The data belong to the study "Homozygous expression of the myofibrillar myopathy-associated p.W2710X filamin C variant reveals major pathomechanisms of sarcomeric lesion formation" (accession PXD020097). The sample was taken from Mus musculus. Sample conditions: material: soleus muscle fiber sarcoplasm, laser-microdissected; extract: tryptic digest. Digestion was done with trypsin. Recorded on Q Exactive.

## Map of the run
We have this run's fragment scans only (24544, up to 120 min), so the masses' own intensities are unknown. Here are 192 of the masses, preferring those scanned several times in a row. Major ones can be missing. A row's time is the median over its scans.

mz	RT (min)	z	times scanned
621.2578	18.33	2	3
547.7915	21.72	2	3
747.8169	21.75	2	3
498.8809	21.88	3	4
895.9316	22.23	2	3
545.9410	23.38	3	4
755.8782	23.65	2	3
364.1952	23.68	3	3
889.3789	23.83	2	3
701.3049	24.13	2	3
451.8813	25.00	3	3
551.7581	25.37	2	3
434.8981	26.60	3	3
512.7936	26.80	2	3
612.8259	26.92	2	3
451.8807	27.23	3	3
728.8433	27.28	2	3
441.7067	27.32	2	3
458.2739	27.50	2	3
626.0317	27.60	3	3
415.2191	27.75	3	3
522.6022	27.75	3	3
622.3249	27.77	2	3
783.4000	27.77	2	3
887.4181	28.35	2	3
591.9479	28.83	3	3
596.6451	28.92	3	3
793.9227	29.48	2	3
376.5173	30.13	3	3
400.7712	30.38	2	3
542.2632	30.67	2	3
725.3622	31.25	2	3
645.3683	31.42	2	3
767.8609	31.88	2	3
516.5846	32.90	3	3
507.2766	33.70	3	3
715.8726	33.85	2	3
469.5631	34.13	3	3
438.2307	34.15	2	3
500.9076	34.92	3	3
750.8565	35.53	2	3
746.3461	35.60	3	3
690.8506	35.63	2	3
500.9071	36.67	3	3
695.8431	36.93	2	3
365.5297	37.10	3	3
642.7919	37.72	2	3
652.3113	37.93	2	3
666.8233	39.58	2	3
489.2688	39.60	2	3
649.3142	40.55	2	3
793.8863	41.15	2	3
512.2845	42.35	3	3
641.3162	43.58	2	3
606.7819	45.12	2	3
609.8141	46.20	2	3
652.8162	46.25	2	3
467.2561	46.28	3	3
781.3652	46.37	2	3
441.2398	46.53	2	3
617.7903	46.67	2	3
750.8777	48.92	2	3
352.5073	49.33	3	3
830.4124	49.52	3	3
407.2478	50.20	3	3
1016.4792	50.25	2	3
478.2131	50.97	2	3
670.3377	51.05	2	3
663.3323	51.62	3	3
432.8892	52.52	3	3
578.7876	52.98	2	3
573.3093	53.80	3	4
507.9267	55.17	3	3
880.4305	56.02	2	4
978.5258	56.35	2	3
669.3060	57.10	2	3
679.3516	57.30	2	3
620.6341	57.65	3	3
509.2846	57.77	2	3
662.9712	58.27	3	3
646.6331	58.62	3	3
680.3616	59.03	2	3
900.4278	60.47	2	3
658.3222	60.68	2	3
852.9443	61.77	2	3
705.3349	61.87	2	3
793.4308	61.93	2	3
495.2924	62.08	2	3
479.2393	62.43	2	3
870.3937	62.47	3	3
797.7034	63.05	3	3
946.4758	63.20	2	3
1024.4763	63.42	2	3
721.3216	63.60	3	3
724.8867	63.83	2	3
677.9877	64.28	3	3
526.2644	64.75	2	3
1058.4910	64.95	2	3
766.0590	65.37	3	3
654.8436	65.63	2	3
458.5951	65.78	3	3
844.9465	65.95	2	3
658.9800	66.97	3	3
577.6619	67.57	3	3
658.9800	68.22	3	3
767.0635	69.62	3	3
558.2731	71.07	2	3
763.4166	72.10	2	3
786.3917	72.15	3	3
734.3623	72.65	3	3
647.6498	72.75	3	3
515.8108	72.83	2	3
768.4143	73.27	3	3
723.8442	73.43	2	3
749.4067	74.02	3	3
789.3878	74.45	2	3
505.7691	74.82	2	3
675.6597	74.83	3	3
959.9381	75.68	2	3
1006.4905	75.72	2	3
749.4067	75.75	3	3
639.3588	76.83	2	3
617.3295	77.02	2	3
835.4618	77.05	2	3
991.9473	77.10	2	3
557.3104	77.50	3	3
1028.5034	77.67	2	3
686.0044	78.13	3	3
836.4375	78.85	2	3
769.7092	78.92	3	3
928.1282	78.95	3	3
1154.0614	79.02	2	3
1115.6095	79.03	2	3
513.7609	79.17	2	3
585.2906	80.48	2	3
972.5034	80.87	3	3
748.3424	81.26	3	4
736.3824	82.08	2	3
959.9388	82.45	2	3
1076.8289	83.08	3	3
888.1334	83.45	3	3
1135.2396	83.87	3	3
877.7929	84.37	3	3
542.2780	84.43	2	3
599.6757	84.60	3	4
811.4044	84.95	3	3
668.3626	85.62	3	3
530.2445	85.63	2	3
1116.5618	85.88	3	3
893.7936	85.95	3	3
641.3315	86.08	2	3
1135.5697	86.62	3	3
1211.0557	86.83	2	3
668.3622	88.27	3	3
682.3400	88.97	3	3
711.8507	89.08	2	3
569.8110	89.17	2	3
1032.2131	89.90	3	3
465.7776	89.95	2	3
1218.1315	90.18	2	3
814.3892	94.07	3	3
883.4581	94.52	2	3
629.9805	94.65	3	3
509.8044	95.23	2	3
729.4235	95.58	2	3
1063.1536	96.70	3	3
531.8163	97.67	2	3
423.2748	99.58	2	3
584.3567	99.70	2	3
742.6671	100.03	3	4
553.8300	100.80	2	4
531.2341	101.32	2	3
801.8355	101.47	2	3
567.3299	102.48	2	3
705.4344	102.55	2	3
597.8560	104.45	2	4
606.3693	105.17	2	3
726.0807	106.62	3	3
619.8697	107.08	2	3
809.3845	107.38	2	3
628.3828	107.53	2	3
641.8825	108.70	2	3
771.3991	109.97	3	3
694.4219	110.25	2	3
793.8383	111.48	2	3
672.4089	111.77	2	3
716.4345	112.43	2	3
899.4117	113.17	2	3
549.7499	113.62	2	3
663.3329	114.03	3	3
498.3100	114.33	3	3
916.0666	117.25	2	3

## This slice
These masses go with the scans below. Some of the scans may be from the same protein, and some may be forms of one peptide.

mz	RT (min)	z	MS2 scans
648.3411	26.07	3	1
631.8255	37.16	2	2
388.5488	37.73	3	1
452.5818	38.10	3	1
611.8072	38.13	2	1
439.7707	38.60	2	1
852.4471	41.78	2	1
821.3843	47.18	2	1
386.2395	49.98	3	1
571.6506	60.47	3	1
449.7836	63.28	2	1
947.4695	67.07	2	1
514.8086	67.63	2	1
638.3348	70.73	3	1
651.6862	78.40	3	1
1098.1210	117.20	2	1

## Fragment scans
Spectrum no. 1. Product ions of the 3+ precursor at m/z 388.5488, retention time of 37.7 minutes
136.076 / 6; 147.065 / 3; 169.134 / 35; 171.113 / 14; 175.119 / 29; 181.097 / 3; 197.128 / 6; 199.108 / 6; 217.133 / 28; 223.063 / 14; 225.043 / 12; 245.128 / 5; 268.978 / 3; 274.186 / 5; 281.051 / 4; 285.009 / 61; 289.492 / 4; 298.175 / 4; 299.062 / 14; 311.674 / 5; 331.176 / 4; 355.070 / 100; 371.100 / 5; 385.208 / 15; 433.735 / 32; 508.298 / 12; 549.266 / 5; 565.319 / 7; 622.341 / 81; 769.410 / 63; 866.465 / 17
Peak annotations:
mz,ion
622.341,y6
769.410,y7
169.134,int. PV-28
433.735,y8^2
175.119,y1
217.133,int. PF-28
866.465,y8
385.208,y7^2
171.113,a2
508.298,y4
565.319,y5
197.128,int. PV
199.108,b2
311.674,y6^2
245.128,int. PF
274.186,y2
298.175,b3
289.492,y8^3
181.097,b2-18
Best hit: TPVPFGGPHVR
Confidence: 99%
Protein: Myozenin-3 (Myoz3, Q8R4E4)

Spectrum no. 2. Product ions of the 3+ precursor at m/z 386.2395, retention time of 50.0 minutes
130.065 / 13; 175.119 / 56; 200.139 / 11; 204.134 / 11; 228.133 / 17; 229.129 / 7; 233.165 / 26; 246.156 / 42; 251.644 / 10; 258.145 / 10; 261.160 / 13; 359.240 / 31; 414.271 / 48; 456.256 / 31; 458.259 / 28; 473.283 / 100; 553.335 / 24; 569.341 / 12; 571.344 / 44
Peak annotations:
mz,ion
473.283,y4
175.119,y1
571.344,b5
246.156,y2
359.240,y3
456.256,y4-17
458.259,b4
553.335,b5-18
228.133,int. LN
569.341,y5-17
200.139,int. LN-28
258.145,b2
229.129,y2-17
Best hit: KEISILNIAR
Confidence: 99%
Protein: Titin (Ttn, A2ASS6)

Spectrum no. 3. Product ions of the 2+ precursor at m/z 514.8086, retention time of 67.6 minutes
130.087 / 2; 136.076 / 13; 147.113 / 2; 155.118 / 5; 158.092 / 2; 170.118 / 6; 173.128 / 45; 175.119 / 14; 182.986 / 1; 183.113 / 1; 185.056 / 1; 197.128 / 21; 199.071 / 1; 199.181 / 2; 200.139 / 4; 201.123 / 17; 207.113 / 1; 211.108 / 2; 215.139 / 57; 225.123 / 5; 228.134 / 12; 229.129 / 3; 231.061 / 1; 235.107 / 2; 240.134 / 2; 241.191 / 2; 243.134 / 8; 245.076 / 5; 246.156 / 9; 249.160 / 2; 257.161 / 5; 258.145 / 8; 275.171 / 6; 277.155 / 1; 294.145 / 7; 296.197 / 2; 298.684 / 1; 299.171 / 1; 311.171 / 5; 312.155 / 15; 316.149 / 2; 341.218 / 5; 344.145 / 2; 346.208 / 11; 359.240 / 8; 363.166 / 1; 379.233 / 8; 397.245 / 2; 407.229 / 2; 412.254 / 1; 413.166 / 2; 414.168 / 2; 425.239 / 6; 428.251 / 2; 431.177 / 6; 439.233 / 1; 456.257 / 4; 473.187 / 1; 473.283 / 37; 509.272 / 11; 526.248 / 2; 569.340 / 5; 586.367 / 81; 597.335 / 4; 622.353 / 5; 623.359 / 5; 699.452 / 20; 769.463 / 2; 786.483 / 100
Compared with scan 2, this peptide measures about 128.09 Da lighter. Shared peaks include scan 2's y1, y2, y3 and y4.
Peak annotations:
mz,ion
786.483,y7
586.367,y5
215.139,a2
473.283,y4
699.452,y6
312.155,b3-18
175.119,y1
228.134,int. LN
246.156,y2
243.134,b2
359.240,y3
425.239,b4-18
225.123,b2-18
569.340,y5-17
341.218,int. ILN
456.257,y4-17
200.139,int. LN-28
229.129,y2-17
158.092,y1-17
769.463,y7-17
428.251,int. SILN
412.254,int. LNIA
299.171,int. NIA
Best hit: EISILNIAR
Confidence: 99%
Protein: Titin (Ttn, A2ASS6)
Another precursor seems to contribute: SIDDLEDELYAQK, 3+, precursor 513.58. Ions: y1 147.113, b2 201.123, y2 275.171, b3 316.149, y3 346.208, b4 431.177, y4 509.272, y5 622.353

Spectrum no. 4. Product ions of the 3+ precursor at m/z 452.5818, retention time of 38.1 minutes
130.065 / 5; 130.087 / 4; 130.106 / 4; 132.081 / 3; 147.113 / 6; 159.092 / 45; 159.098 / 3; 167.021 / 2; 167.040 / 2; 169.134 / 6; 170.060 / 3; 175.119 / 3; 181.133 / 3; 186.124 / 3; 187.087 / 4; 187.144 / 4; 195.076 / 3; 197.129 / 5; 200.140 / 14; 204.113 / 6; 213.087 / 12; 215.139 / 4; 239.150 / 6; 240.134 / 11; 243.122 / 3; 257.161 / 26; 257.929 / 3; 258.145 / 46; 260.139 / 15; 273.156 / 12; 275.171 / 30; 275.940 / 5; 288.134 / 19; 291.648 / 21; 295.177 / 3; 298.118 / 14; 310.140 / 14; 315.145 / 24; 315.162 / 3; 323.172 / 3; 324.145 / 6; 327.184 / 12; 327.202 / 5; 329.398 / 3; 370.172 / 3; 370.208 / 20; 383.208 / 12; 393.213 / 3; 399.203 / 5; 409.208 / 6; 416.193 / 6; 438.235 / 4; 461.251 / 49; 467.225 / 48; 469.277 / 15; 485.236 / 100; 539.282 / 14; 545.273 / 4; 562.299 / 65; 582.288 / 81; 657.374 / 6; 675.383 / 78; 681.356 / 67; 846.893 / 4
Peak annotations:
mz,ion
485.236,b5
582.288,b6
675.383,y5
681.356,b7
562.299,y4
461.251,y3
467.225,b5-18
258.145,y2-17
159.092,immonium W
275.171,y2
257.161,y2-18
315.145,int. WQ
291.648,b6^2
370.208,b4
288.134,int. TW
260.139,int. TW-28
310.140,int. PDP
273.156,b3
213.087,int. PD
147.113,y1
657.374,y5-18
409.208,int. PDPV
169.134,int. PV-28
416.193,int. TWQ
197.129,int. PV
545.273,y4-17
438.235,int. KPDP
215.139,int. IT
130.087,y1-17
187.144,int. IT-28
243.122,b5^2
186.124,int. GK
Best hit: SGKPDPVITWQK
Confidence: 99%
Protein: Titin (Ttn, A2ASS6)

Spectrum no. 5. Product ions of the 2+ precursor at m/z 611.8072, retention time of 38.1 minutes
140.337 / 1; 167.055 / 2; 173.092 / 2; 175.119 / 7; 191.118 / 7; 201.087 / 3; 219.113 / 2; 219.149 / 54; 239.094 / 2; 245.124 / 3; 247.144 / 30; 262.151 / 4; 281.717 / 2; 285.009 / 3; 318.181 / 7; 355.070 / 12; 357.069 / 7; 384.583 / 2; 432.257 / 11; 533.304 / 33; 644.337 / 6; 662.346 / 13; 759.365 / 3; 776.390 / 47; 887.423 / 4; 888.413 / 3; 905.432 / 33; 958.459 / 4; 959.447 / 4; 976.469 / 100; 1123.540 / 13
Peak annotations:
mz,ion
976.469,y9
219.149,a2
776.390,y7
905.432,y8
533.304,y5
247.144,b2
1123.540,y10
662.346,y6
432.257,y4
175.119,y1
191.118,int. FA-28
318.181,b3
644.337,y6-18
959.447,y9-17
958.459,y9-18
887.423,y8-18
262.151,y2
759.365,y7-17
888.413,y8-17
201.087,int. AE
245.124,y2-17
219.113,int. FA
173.092,int. AE-28
Best hit: VFAENETGLSR
Confidence: 99%
Protein: Titin (Ttn, A2ASS6)

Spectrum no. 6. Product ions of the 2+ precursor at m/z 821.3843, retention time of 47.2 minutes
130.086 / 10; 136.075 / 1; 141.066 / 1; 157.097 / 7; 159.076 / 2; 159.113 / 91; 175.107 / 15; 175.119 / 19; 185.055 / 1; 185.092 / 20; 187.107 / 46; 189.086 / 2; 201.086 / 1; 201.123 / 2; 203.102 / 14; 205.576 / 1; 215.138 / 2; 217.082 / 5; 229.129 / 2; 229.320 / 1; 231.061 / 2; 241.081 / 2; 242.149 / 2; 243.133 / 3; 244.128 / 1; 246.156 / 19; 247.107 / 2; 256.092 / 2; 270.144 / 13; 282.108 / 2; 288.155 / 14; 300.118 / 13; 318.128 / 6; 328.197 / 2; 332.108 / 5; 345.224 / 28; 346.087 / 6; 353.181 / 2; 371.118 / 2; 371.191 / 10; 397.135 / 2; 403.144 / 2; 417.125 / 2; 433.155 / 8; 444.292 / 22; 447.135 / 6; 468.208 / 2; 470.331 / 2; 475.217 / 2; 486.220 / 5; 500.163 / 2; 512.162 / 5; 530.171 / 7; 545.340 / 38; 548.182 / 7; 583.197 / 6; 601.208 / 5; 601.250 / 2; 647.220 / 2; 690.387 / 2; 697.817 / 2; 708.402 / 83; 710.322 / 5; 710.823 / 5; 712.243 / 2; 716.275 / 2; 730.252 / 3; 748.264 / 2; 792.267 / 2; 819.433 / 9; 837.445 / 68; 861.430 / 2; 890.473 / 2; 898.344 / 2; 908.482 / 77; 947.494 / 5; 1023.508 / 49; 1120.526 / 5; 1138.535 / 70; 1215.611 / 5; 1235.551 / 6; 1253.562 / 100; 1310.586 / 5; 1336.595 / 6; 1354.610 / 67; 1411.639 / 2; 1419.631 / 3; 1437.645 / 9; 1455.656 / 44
Peak annotations:
mz,ion
1253.562,y11
159.113,a2
708.402,y6
908.482,y8
1138.535,y10
837.445,y7
1354.610,y12
1023.508,y9
187.107,b2
1455.656,y13
545.340,y5
345.224,y3
444.292,y4
185.092,int. TT-18
246.156,y2
175.119,y1
175.107,int. TT-28
203.102,int. TT
288.155,b3
270.144,b3-18
300.118,int. TTD-18
371.191,b4-18
1437.645,y13-18
819.433,y7-18
433.155,int. TTDD
1235.551,y11-18
318.128,int. TTD
346.087,int. DDD
447.135,int. TDDD
1336.595,y12-18
332.108,int. TDD
1120.526,y10-18
217.082,int. TD
486.220,b5-18
201.123,int. VT
229.129,y2-17
417.125,int. DDDA
601.250,b6-18
716.275,b7-18
231.061,int. DD
890.473,y8-18
328.197,y3-17
690.387,y6-18
189.086,int. TD-28
136.075,immonium Y
201.086,int. AE
Best hit: SVTTDDDAEYTVVAR
Confidence: 99%
Protein: Titin (Ttn, A2ASS6)

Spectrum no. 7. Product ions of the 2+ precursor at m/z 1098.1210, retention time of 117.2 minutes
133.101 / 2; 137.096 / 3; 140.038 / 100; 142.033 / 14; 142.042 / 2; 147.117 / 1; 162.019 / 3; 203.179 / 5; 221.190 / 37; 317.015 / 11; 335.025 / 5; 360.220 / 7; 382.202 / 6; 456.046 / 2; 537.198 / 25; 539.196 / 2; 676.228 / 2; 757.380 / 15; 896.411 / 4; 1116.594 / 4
Peak annotations: none
Best hit: no confident match

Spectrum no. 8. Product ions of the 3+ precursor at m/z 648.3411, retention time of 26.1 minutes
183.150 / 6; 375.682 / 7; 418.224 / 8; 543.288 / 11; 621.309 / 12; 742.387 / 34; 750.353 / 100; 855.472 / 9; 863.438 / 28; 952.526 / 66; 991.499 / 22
Peak annotations:
mz,ion
750.353,b7
952.526,y9
742.387,y7
863.438,b8
991.499,b9
621.309,b6
543.288,y5
855.472,y8
375.682,b7^2
Best hit: [+27.9949]-KGQHAAEIQPLAQSHATK
Confidence: 30%
Alternative assignments: K[+27.9949]GQHAAEIQPLAQSHATK 5%
Too few site-determining ions to place the modification firmly.
Protein: Myoglobin (Mb, P04247), if the peptide is right

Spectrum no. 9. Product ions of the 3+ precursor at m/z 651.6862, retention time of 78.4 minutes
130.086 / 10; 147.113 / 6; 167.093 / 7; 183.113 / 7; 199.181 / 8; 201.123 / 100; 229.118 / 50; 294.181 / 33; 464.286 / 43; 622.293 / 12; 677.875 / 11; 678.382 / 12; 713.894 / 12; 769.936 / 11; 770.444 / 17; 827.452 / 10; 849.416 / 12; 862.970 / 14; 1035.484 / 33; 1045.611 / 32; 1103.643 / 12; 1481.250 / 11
Peak annotations:
mz,ion
201.123,a2
229.118,b2
464.286,y4
294.181,y2
1035.484,b10
770.444,y14^2 isotope
862.970,y16^2
1103.643,y10
678.382,y12^2 isotope
769.936,y14^2
677.875,y12^2
827.452,y15^2
130.086,y1-17
147.113,y1
Best hit: VEADLAGH[+57.0215]GQEVLIGLFK
Confidence: 70%
Protein: Myoglobin (Mb, P04247), if the peptide is right

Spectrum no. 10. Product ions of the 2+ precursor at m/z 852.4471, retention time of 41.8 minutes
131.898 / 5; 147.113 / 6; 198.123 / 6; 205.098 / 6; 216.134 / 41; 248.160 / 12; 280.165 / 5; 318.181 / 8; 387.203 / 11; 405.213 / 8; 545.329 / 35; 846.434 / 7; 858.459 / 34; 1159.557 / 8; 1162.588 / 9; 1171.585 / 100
Peak annotations:
mz,ion
1171.585,y11
216.134,int. SK
545.329,y5
858.459,y8
248.160,y2
387.203,b4-18
405.213,b4
318.181,b3
1159.557,b11
846.434,b8
147.113,y1
198.123,int. SK-18
205.098,b2
Best hit: FGLSKPSEPSEPTVTK
Confidence: 99%
Protein: Titin (Ttn, A2ASS6)

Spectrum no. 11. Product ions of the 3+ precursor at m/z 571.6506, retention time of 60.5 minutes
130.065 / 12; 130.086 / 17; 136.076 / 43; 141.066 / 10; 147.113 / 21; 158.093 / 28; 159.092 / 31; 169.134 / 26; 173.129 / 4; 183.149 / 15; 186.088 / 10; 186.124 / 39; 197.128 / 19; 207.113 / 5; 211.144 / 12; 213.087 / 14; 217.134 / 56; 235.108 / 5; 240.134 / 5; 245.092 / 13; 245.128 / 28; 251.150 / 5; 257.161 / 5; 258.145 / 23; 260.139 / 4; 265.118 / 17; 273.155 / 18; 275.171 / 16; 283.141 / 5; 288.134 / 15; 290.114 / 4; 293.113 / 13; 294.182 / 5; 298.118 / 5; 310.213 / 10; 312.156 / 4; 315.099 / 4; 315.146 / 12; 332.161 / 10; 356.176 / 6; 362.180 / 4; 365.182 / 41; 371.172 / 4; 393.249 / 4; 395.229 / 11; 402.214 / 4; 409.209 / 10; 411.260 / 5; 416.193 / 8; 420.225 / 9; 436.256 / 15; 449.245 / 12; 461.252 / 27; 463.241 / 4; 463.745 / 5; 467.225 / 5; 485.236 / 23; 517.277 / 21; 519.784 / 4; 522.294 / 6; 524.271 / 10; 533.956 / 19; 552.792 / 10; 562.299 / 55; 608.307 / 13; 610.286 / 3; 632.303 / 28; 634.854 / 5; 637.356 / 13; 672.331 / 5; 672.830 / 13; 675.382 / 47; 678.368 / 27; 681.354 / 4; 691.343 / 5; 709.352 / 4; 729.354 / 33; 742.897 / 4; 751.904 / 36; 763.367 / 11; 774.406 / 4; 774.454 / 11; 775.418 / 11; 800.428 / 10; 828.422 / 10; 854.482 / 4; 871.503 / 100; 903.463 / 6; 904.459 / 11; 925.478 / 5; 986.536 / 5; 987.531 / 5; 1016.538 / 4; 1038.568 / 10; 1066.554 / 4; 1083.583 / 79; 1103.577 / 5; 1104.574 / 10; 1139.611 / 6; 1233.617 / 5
Compared with scan 4, the neutral mass is about 357.21 Da heavier. The peaks in common include scan 4's y1, y2, y3, y4 and y5. Shifted by that mass: that scan's b7 to 1038.568 (b10 here).
Peak annotations:
mz,ion
871.503,y7
1083.583,y9
217.134,int. PF-28
562.299,y4
675.382,y5
186.124,int. GK
751.904,y13^2
159.092,immonium W
245.128,int. PF
678.368,y12^2
461.252,y3
169.134,int. PV-28
258.145,y2-17
147.113,y1
517.277,int. PFSGK
197.128,int. PV
533.956,y14^3
273.155,int. SGK
130.086,y1-17
275.171,y2
436.256,y7^2
288.134,int. TW
183.149,a2
213.087,int. PD
211.144,b2
315.146,int. WQ
774.454,y6
310.213,int. PVI
800.428,y14^2
1038.568,b10
409.209,int. PDPV
332.161,int. PFS
420.225,int. FSGK
416.193,int. TWQ
522.294,int. PDPVI
411.260,int. PVIT
987.531,y8 isotope
207.113,int. FS-28
257.161,y2-18
634.854,y11^2
235.108,int. FS
986.536,y8
260.139,int. TW-28
854.482,y7-17
519.784,b10^2
742.897,y13-18^2
1066.554,y9-17
312.156,int. DPV
Best hit: IPFSGKPDPVITWQK
Confidence: 99%
Protein: Titin (Ttn, A2ASS6)

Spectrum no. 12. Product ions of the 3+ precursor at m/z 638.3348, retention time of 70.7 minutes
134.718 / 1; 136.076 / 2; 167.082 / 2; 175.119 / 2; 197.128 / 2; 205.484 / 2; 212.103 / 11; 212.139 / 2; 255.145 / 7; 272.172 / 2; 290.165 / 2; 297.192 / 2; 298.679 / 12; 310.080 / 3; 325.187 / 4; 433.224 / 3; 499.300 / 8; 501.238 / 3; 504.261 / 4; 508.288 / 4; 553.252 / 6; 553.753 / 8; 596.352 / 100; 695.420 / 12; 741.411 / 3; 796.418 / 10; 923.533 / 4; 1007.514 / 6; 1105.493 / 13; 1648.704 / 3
Peak annotations:
mz,ion
596.352,y5
298.679,y5^2
499.300,y4
290.165,y5-17^2
Best hit: C[+57.0215]LPPIQERDAHPARPR
Confidence: 90%
Protein: TSPY-like 3 (Tspyl3, Q3UYP3)

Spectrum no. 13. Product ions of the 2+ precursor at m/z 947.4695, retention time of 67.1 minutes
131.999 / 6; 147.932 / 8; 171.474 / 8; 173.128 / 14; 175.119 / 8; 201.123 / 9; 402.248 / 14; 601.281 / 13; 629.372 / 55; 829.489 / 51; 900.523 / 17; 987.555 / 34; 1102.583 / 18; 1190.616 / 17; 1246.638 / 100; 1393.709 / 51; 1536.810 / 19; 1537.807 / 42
Peak annotations:
mz,ion
1246.638,y12
629.372,y5
1393.709,y13
829.489,y7
987.555,y9
1102.583,y10
900.523,y8
402.248,y3
173.128,a2
201.123,b2
175.119,y1
Best hit: SLGNEFGSDSATVNINIR
Confidence: 99%
Protein: Titin (Ttn, A2ASS6)

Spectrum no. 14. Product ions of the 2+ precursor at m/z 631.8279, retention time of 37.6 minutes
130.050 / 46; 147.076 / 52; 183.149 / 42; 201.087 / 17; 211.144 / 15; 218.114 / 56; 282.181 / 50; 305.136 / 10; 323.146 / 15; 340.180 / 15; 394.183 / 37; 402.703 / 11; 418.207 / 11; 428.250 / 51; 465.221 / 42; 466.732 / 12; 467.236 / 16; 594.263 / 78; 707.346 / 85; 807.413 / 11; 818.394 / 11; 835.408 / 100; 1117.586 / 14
Peak annotations:
mz,ion
835.408,b8
707.346,b7
594.263,b6
218.114,y2
147.076,y1
428.250,y4
282.181,int. PLA
130.050,y1-17
465.221,b5
183.149,int. PL-28
394.183,b4
201.087,y2-17
211.144,int. PL
323.146,b3
466.732,b9^2
807.413,a8
418.207,b8^2
305.136,b3-18
Best hit: GQHAAEIQPLAQ
Confidence: 99%
Protein: Myoglobin (Mb, P04247)

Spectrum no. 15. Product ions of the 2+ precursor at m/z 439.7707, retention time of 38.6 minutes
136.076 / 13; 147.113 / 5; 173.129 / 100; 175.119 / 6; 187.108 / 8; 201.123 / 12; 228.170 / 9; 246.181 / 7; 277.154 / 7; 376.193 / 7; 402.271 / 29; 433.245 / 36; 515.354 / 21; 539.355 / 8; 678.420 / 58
Peak annotations:
mz,ion
173.129,a2
678.420,y5
433.245,int. YIK[+27.9949]
402.271,y3
515.354,y4
136.076,immonium Y
201.123,b2
228.170,y2-18
277.154,int. YI
246.181,y2
147.113,y1
Best hit: TVYIK[+27.9949]VK
Confidence: 90%
Protein: Titin (Ttn, A2ASS6)

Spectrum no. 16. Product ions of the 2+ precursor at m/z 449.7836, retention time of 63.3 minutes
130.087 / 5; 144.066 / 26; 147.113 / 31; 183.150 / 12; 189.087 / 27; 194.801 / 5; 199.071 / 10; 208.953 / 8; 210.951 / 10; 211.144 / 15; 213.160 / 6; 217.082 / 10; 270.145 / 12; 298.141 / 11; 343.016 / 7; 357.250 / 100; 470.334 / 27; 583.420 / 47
Peak annotations:
mz,ion
357.250,y3
583.420,y5
147.113,y1
189.087,a2
470.334,y4
211.144,int. LP
183.150,int. LP-28
298.141,b3-18
217.082,b2
199.071,b2-18
213.160,int. VI
130.087,y1-17
Best hit: DTVILPIK
Confidence: 99%
Protein: Outer mitochondrial transmembrane helix translocase (Atad1, Q9D5T0)

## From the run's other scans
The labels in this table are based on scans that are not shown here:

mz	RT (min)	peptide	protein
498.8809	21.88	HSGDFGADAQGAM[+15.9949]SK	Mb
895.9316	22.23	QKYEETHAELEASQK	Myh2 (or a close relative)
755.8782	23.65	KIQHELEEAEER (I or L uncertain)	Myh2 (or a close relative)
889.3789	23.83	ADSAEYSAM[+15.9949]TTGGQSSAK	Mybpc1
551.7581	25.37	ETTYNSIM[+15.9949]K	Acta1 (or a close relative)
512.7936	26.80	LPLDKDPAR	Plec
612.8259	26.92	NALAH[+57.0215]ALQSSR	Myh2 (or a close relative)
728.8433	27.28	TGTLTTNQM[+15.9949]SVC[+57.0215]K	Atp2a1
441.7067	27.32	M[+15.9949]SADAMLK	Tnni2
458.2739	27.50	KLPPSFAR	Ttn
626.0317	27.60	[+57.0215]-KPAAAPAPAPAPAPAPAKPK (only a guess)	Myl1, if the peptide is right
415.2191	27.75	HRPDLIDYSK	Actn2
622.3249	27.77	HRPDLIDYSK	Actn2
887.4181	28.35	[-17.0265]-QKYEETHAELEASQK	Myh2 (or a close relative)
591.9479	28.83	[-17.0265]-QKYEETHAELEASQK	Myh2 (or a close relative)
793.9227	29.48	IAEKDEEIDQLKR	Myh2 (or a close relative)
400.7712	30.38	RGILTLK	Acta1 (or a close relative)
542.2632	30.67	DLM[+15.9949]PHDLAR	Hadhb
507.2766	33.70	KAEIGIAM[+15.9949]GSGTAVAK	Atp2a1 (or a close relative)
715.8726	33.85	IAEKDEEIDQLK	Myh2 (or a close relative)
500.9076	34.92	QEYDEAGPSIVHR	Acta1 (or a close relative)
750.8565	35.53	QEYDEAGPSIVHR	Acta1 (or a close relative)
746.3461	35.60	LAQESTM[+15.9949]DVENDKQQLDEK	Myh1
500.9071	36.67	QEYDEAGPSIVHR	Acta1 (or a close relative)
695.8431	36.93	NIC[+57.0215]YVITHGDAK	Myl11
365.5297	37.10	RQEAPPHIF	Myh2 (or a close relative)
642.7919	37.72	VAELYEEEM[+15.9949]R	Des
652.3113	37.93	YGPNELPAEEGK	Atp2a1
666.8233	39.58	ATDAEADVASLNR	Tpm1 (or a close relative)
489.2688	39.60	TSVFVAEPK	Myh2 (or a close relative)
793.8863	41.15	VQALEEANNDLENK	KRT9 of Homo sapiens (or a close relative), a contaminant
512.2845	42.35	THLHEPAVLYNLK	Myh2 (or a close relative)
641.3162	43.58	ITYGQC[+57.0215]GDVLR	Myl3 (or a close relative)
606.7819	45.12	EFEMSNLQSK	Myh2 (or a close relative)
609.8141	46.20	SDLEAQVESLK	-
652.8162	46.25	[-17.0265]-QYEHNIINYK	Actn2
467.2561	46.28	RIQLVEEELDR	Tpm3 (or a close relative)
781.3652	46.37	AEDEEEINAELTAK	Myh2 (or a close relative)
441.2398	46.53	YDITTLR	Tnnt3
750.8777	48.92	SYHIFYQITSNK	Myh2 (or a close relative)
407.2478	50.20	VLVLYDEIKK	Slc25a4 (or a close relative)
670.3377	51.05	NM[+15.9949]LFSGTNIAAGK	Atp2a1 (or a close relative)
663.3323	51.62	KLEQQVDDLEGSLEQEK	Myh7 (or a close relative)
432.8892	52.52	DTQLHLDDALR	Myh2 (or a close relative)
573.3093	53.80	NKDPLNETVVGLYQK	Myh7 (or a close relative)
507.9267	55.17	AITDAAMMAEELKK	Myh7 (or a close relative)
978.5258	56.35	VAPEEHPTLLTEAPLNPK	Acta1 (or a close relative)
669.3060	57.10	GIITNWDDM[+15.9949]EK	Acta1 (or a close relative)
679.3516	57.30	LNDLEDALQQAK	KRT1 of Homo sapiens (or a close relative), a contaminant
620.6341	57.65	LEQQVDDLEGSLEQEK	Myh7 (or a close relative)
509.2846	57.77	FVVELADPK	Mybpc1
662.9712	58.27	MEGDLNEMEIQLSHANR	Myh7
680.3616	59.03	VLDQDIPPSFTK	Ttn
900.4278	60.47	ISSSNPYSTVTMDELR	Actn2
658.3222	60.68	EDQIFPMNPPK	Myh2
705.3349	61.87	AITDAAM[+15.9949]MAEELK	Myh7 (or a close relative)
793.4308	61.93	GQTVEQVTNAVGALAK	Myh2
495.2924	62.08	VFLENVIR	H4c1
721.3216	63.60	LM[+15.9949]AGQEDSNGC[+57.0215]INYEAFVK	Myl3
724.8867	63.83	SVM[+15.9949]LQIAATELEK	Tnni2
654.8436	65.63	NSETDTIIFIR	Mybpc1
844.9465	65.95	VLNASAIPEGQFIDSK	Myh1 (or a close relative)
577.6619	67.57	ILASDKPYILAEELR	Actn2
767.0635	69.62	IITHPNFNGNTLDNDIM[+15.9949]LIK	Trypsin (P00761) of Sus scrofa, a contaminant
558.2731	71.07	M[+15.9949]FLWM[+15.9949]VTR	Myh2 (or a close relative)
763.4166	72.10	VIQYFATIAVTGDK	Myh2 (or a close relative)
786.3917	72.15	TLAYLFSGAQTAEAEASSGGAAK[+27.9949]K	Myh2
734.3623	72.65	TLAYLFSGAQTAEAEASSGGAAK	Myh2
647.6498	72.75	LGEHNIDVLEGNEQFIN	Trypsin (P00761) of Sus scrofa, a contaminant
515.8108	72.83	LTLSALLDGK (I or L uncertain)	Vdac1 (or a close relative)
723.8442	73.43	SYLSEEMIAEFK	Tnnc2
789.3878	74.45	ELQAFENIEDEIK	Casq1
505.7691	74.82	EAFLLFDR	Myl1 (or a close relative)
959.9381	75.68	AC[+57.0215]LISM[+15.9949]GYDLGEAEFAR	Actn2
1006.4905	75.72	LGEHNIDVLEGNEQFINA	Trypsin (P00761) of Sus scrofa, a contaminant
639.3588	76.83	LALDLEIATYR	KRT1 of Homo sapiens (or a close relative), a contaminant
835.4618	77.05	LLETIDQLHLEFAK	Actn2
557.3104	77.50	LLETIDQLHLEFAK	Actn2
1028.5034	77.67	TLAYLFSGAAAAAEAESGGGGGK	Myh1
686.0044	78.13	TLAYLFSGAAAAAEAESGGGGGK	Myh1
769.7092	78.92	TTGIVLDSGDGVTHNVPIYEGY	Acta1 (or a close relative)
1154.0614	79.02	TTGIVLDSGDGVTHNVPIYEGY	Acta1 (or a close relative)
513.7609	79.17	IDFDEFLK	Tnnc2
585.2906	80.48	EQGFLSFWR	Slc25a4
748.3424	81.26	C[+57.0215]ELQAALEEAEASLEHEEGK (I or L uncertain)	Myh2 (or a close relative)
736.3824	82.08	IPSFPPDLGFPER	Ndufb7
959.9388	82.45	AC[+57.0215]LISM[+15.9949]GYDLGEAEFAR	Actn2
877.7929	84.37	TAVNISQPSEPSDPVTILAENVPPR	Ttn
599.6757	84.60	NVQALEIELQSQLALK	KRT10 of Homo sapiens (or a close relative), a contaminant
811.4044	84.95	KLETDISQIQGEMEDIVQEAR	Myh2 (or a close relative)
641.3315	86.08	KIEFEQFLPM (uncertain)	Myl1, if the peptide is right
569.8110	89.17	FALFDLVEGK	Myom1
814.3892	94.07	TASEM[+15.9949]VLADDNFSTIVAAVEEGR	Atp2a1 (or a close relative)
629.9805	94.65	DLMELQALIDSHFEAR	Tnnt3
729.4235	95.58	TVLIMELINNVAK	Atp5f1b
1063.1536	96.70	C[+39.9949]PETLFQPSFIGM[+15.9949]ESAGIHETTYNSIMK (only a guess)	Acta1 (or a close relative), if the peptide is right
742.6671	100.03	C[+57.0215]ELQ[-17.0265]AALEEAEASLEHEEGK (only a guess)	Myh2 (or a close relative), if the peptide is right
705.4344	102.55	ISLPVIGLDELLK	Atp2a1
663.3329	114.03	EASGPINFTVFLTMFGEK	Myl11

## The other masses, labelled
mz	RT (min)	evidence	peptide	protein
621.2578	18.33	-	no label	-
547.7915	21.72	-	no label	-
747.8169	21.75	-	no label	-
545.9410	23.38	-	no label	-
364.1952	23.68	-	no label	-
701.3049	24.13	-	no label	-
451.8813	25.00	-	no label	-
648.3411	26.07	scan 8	[+27.9949]-KGQHAAEIQPLAQSHATK (only a guess)	Mb, if the peptide is right
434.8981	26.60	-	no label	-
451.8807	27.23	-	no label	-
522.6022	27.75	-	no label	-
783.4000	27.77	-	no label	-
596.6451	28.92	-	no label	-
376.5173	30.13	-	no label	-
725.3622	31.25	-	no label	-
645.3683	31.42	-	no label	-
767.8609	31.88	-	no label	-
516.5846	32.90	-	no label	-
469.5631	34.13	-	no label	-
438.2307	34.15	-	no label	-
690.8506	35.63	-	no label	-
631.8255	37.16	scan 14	GQHAAEIQPLAQ	Mb
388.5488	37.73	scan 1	TPVPFGGPHVR	Myoz3
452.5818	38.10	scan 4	SGKPDPVITWQK	Ttn
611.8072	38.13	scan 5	VFAENETGLSR	Ttn
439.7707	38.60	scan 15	TVYIK[+27.9949]VK	Ttn
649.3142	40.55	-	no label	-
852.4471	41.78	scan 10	FGLSKPSEPSEPTVTK	Ttn
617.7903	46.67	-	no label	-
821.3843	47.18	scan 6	SVTTDDDAEYTVVAR	Ttn
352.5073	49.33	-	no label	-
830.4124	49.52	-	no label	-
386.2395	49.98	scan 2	KEISILNIAR	Ttn
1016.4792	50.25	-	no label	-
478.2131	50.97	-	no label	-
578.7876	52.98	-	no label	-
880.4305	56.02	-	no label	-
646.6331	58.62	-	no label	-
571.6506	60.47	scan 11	IPFSGKPDPVITWQK	Ttn
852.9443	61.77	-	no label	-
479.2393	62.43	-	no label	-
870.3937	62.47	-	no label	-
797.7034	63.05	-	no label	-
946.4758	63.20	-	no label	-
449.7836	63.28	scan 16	DTVILPIK	Atad1
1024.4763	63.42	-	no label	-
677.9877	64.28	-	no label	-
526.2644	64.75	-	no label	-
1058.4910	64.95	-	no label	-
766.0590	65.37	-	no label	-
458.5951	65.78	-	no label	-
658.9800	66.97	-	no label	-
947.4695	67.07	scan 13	SLGNEFGSDSATVNINIR	Ttn
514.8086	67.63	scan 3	EISILNIAR	Ttn
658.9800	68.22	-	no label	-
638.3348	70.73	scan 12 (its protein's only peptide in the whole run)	C[+57.0215]LPPIQERDAHPARPR	Tspyl3 (rests on one peptide)
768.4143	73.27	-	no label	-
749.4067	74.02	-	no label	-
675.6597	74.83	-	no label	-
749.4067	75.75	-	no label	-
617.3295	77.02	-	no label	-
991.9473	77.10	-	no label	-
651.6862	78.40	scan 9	VEADLAGH[+57.0215]GQEVLIGLFK (uncertain)	Mb, if the peptide is right
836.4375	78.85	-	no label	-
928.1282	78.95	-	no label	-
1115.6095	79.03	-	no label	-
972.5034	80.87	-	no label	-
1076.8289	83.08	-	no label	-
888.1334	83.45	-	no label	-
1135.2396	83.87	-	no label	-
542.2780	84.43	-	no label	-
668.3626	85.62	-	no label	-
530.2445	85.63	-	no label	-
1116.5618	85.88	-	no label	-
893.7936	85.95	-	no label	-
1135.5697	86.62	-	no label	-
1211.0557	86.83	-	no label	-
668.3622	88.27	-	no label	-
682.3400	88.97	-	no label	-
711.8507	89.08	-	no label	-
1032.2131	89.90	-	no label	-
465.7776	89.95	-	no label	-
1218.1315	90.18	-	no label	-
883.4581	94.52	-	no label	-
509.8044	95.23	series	probably a PEG-type polymer or detergent, in a series with steps of C2H4O	-
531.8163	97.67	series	probably a PEG-type polymer or detergent, in a series with steps of C2H4O	-
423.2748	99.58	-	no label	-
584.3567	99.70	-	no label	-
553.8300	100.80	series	probably a PEG-type polymer or detergent, in a series with steps of C2H4O	-
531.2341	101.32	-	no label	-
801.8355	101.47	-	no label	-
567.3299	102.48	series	probably a PEG-type polymer or detergent, in a series with steps of C2H4O	-
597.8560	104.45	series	probably a PEG-type polymer or detergent, in a series with steps of C2H4O	-
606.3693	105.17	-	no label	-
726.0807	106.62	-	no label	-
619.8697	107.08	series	probably a PEG-type polymer or detergent, in a series with steps of C2H4O	-
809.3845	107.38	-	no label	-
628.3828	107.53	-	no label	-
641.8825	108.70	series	probably a PEG-type polymer or detergent, in a series with steps of C2H4O	-
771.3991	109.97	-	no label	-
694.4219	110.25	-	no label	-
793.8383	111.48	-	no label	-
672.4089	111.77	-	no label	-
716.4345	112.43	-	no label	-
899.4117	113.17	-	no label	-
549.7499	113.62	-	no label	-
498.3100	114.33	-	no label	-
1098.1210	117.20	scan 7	no label	-
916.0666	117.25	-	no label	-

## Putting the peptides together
- Scans 2, 3, 4, 5, 6, 10, 11, 13 and 15: 9 peptides of Titin (Ttn, A2ASS6). These scans cover residues 32006-32012, 32294-32304, 32838-32852, 32989-33004, 33083-33092, 33542-33556 and 35194-35211 of its 35213 residues.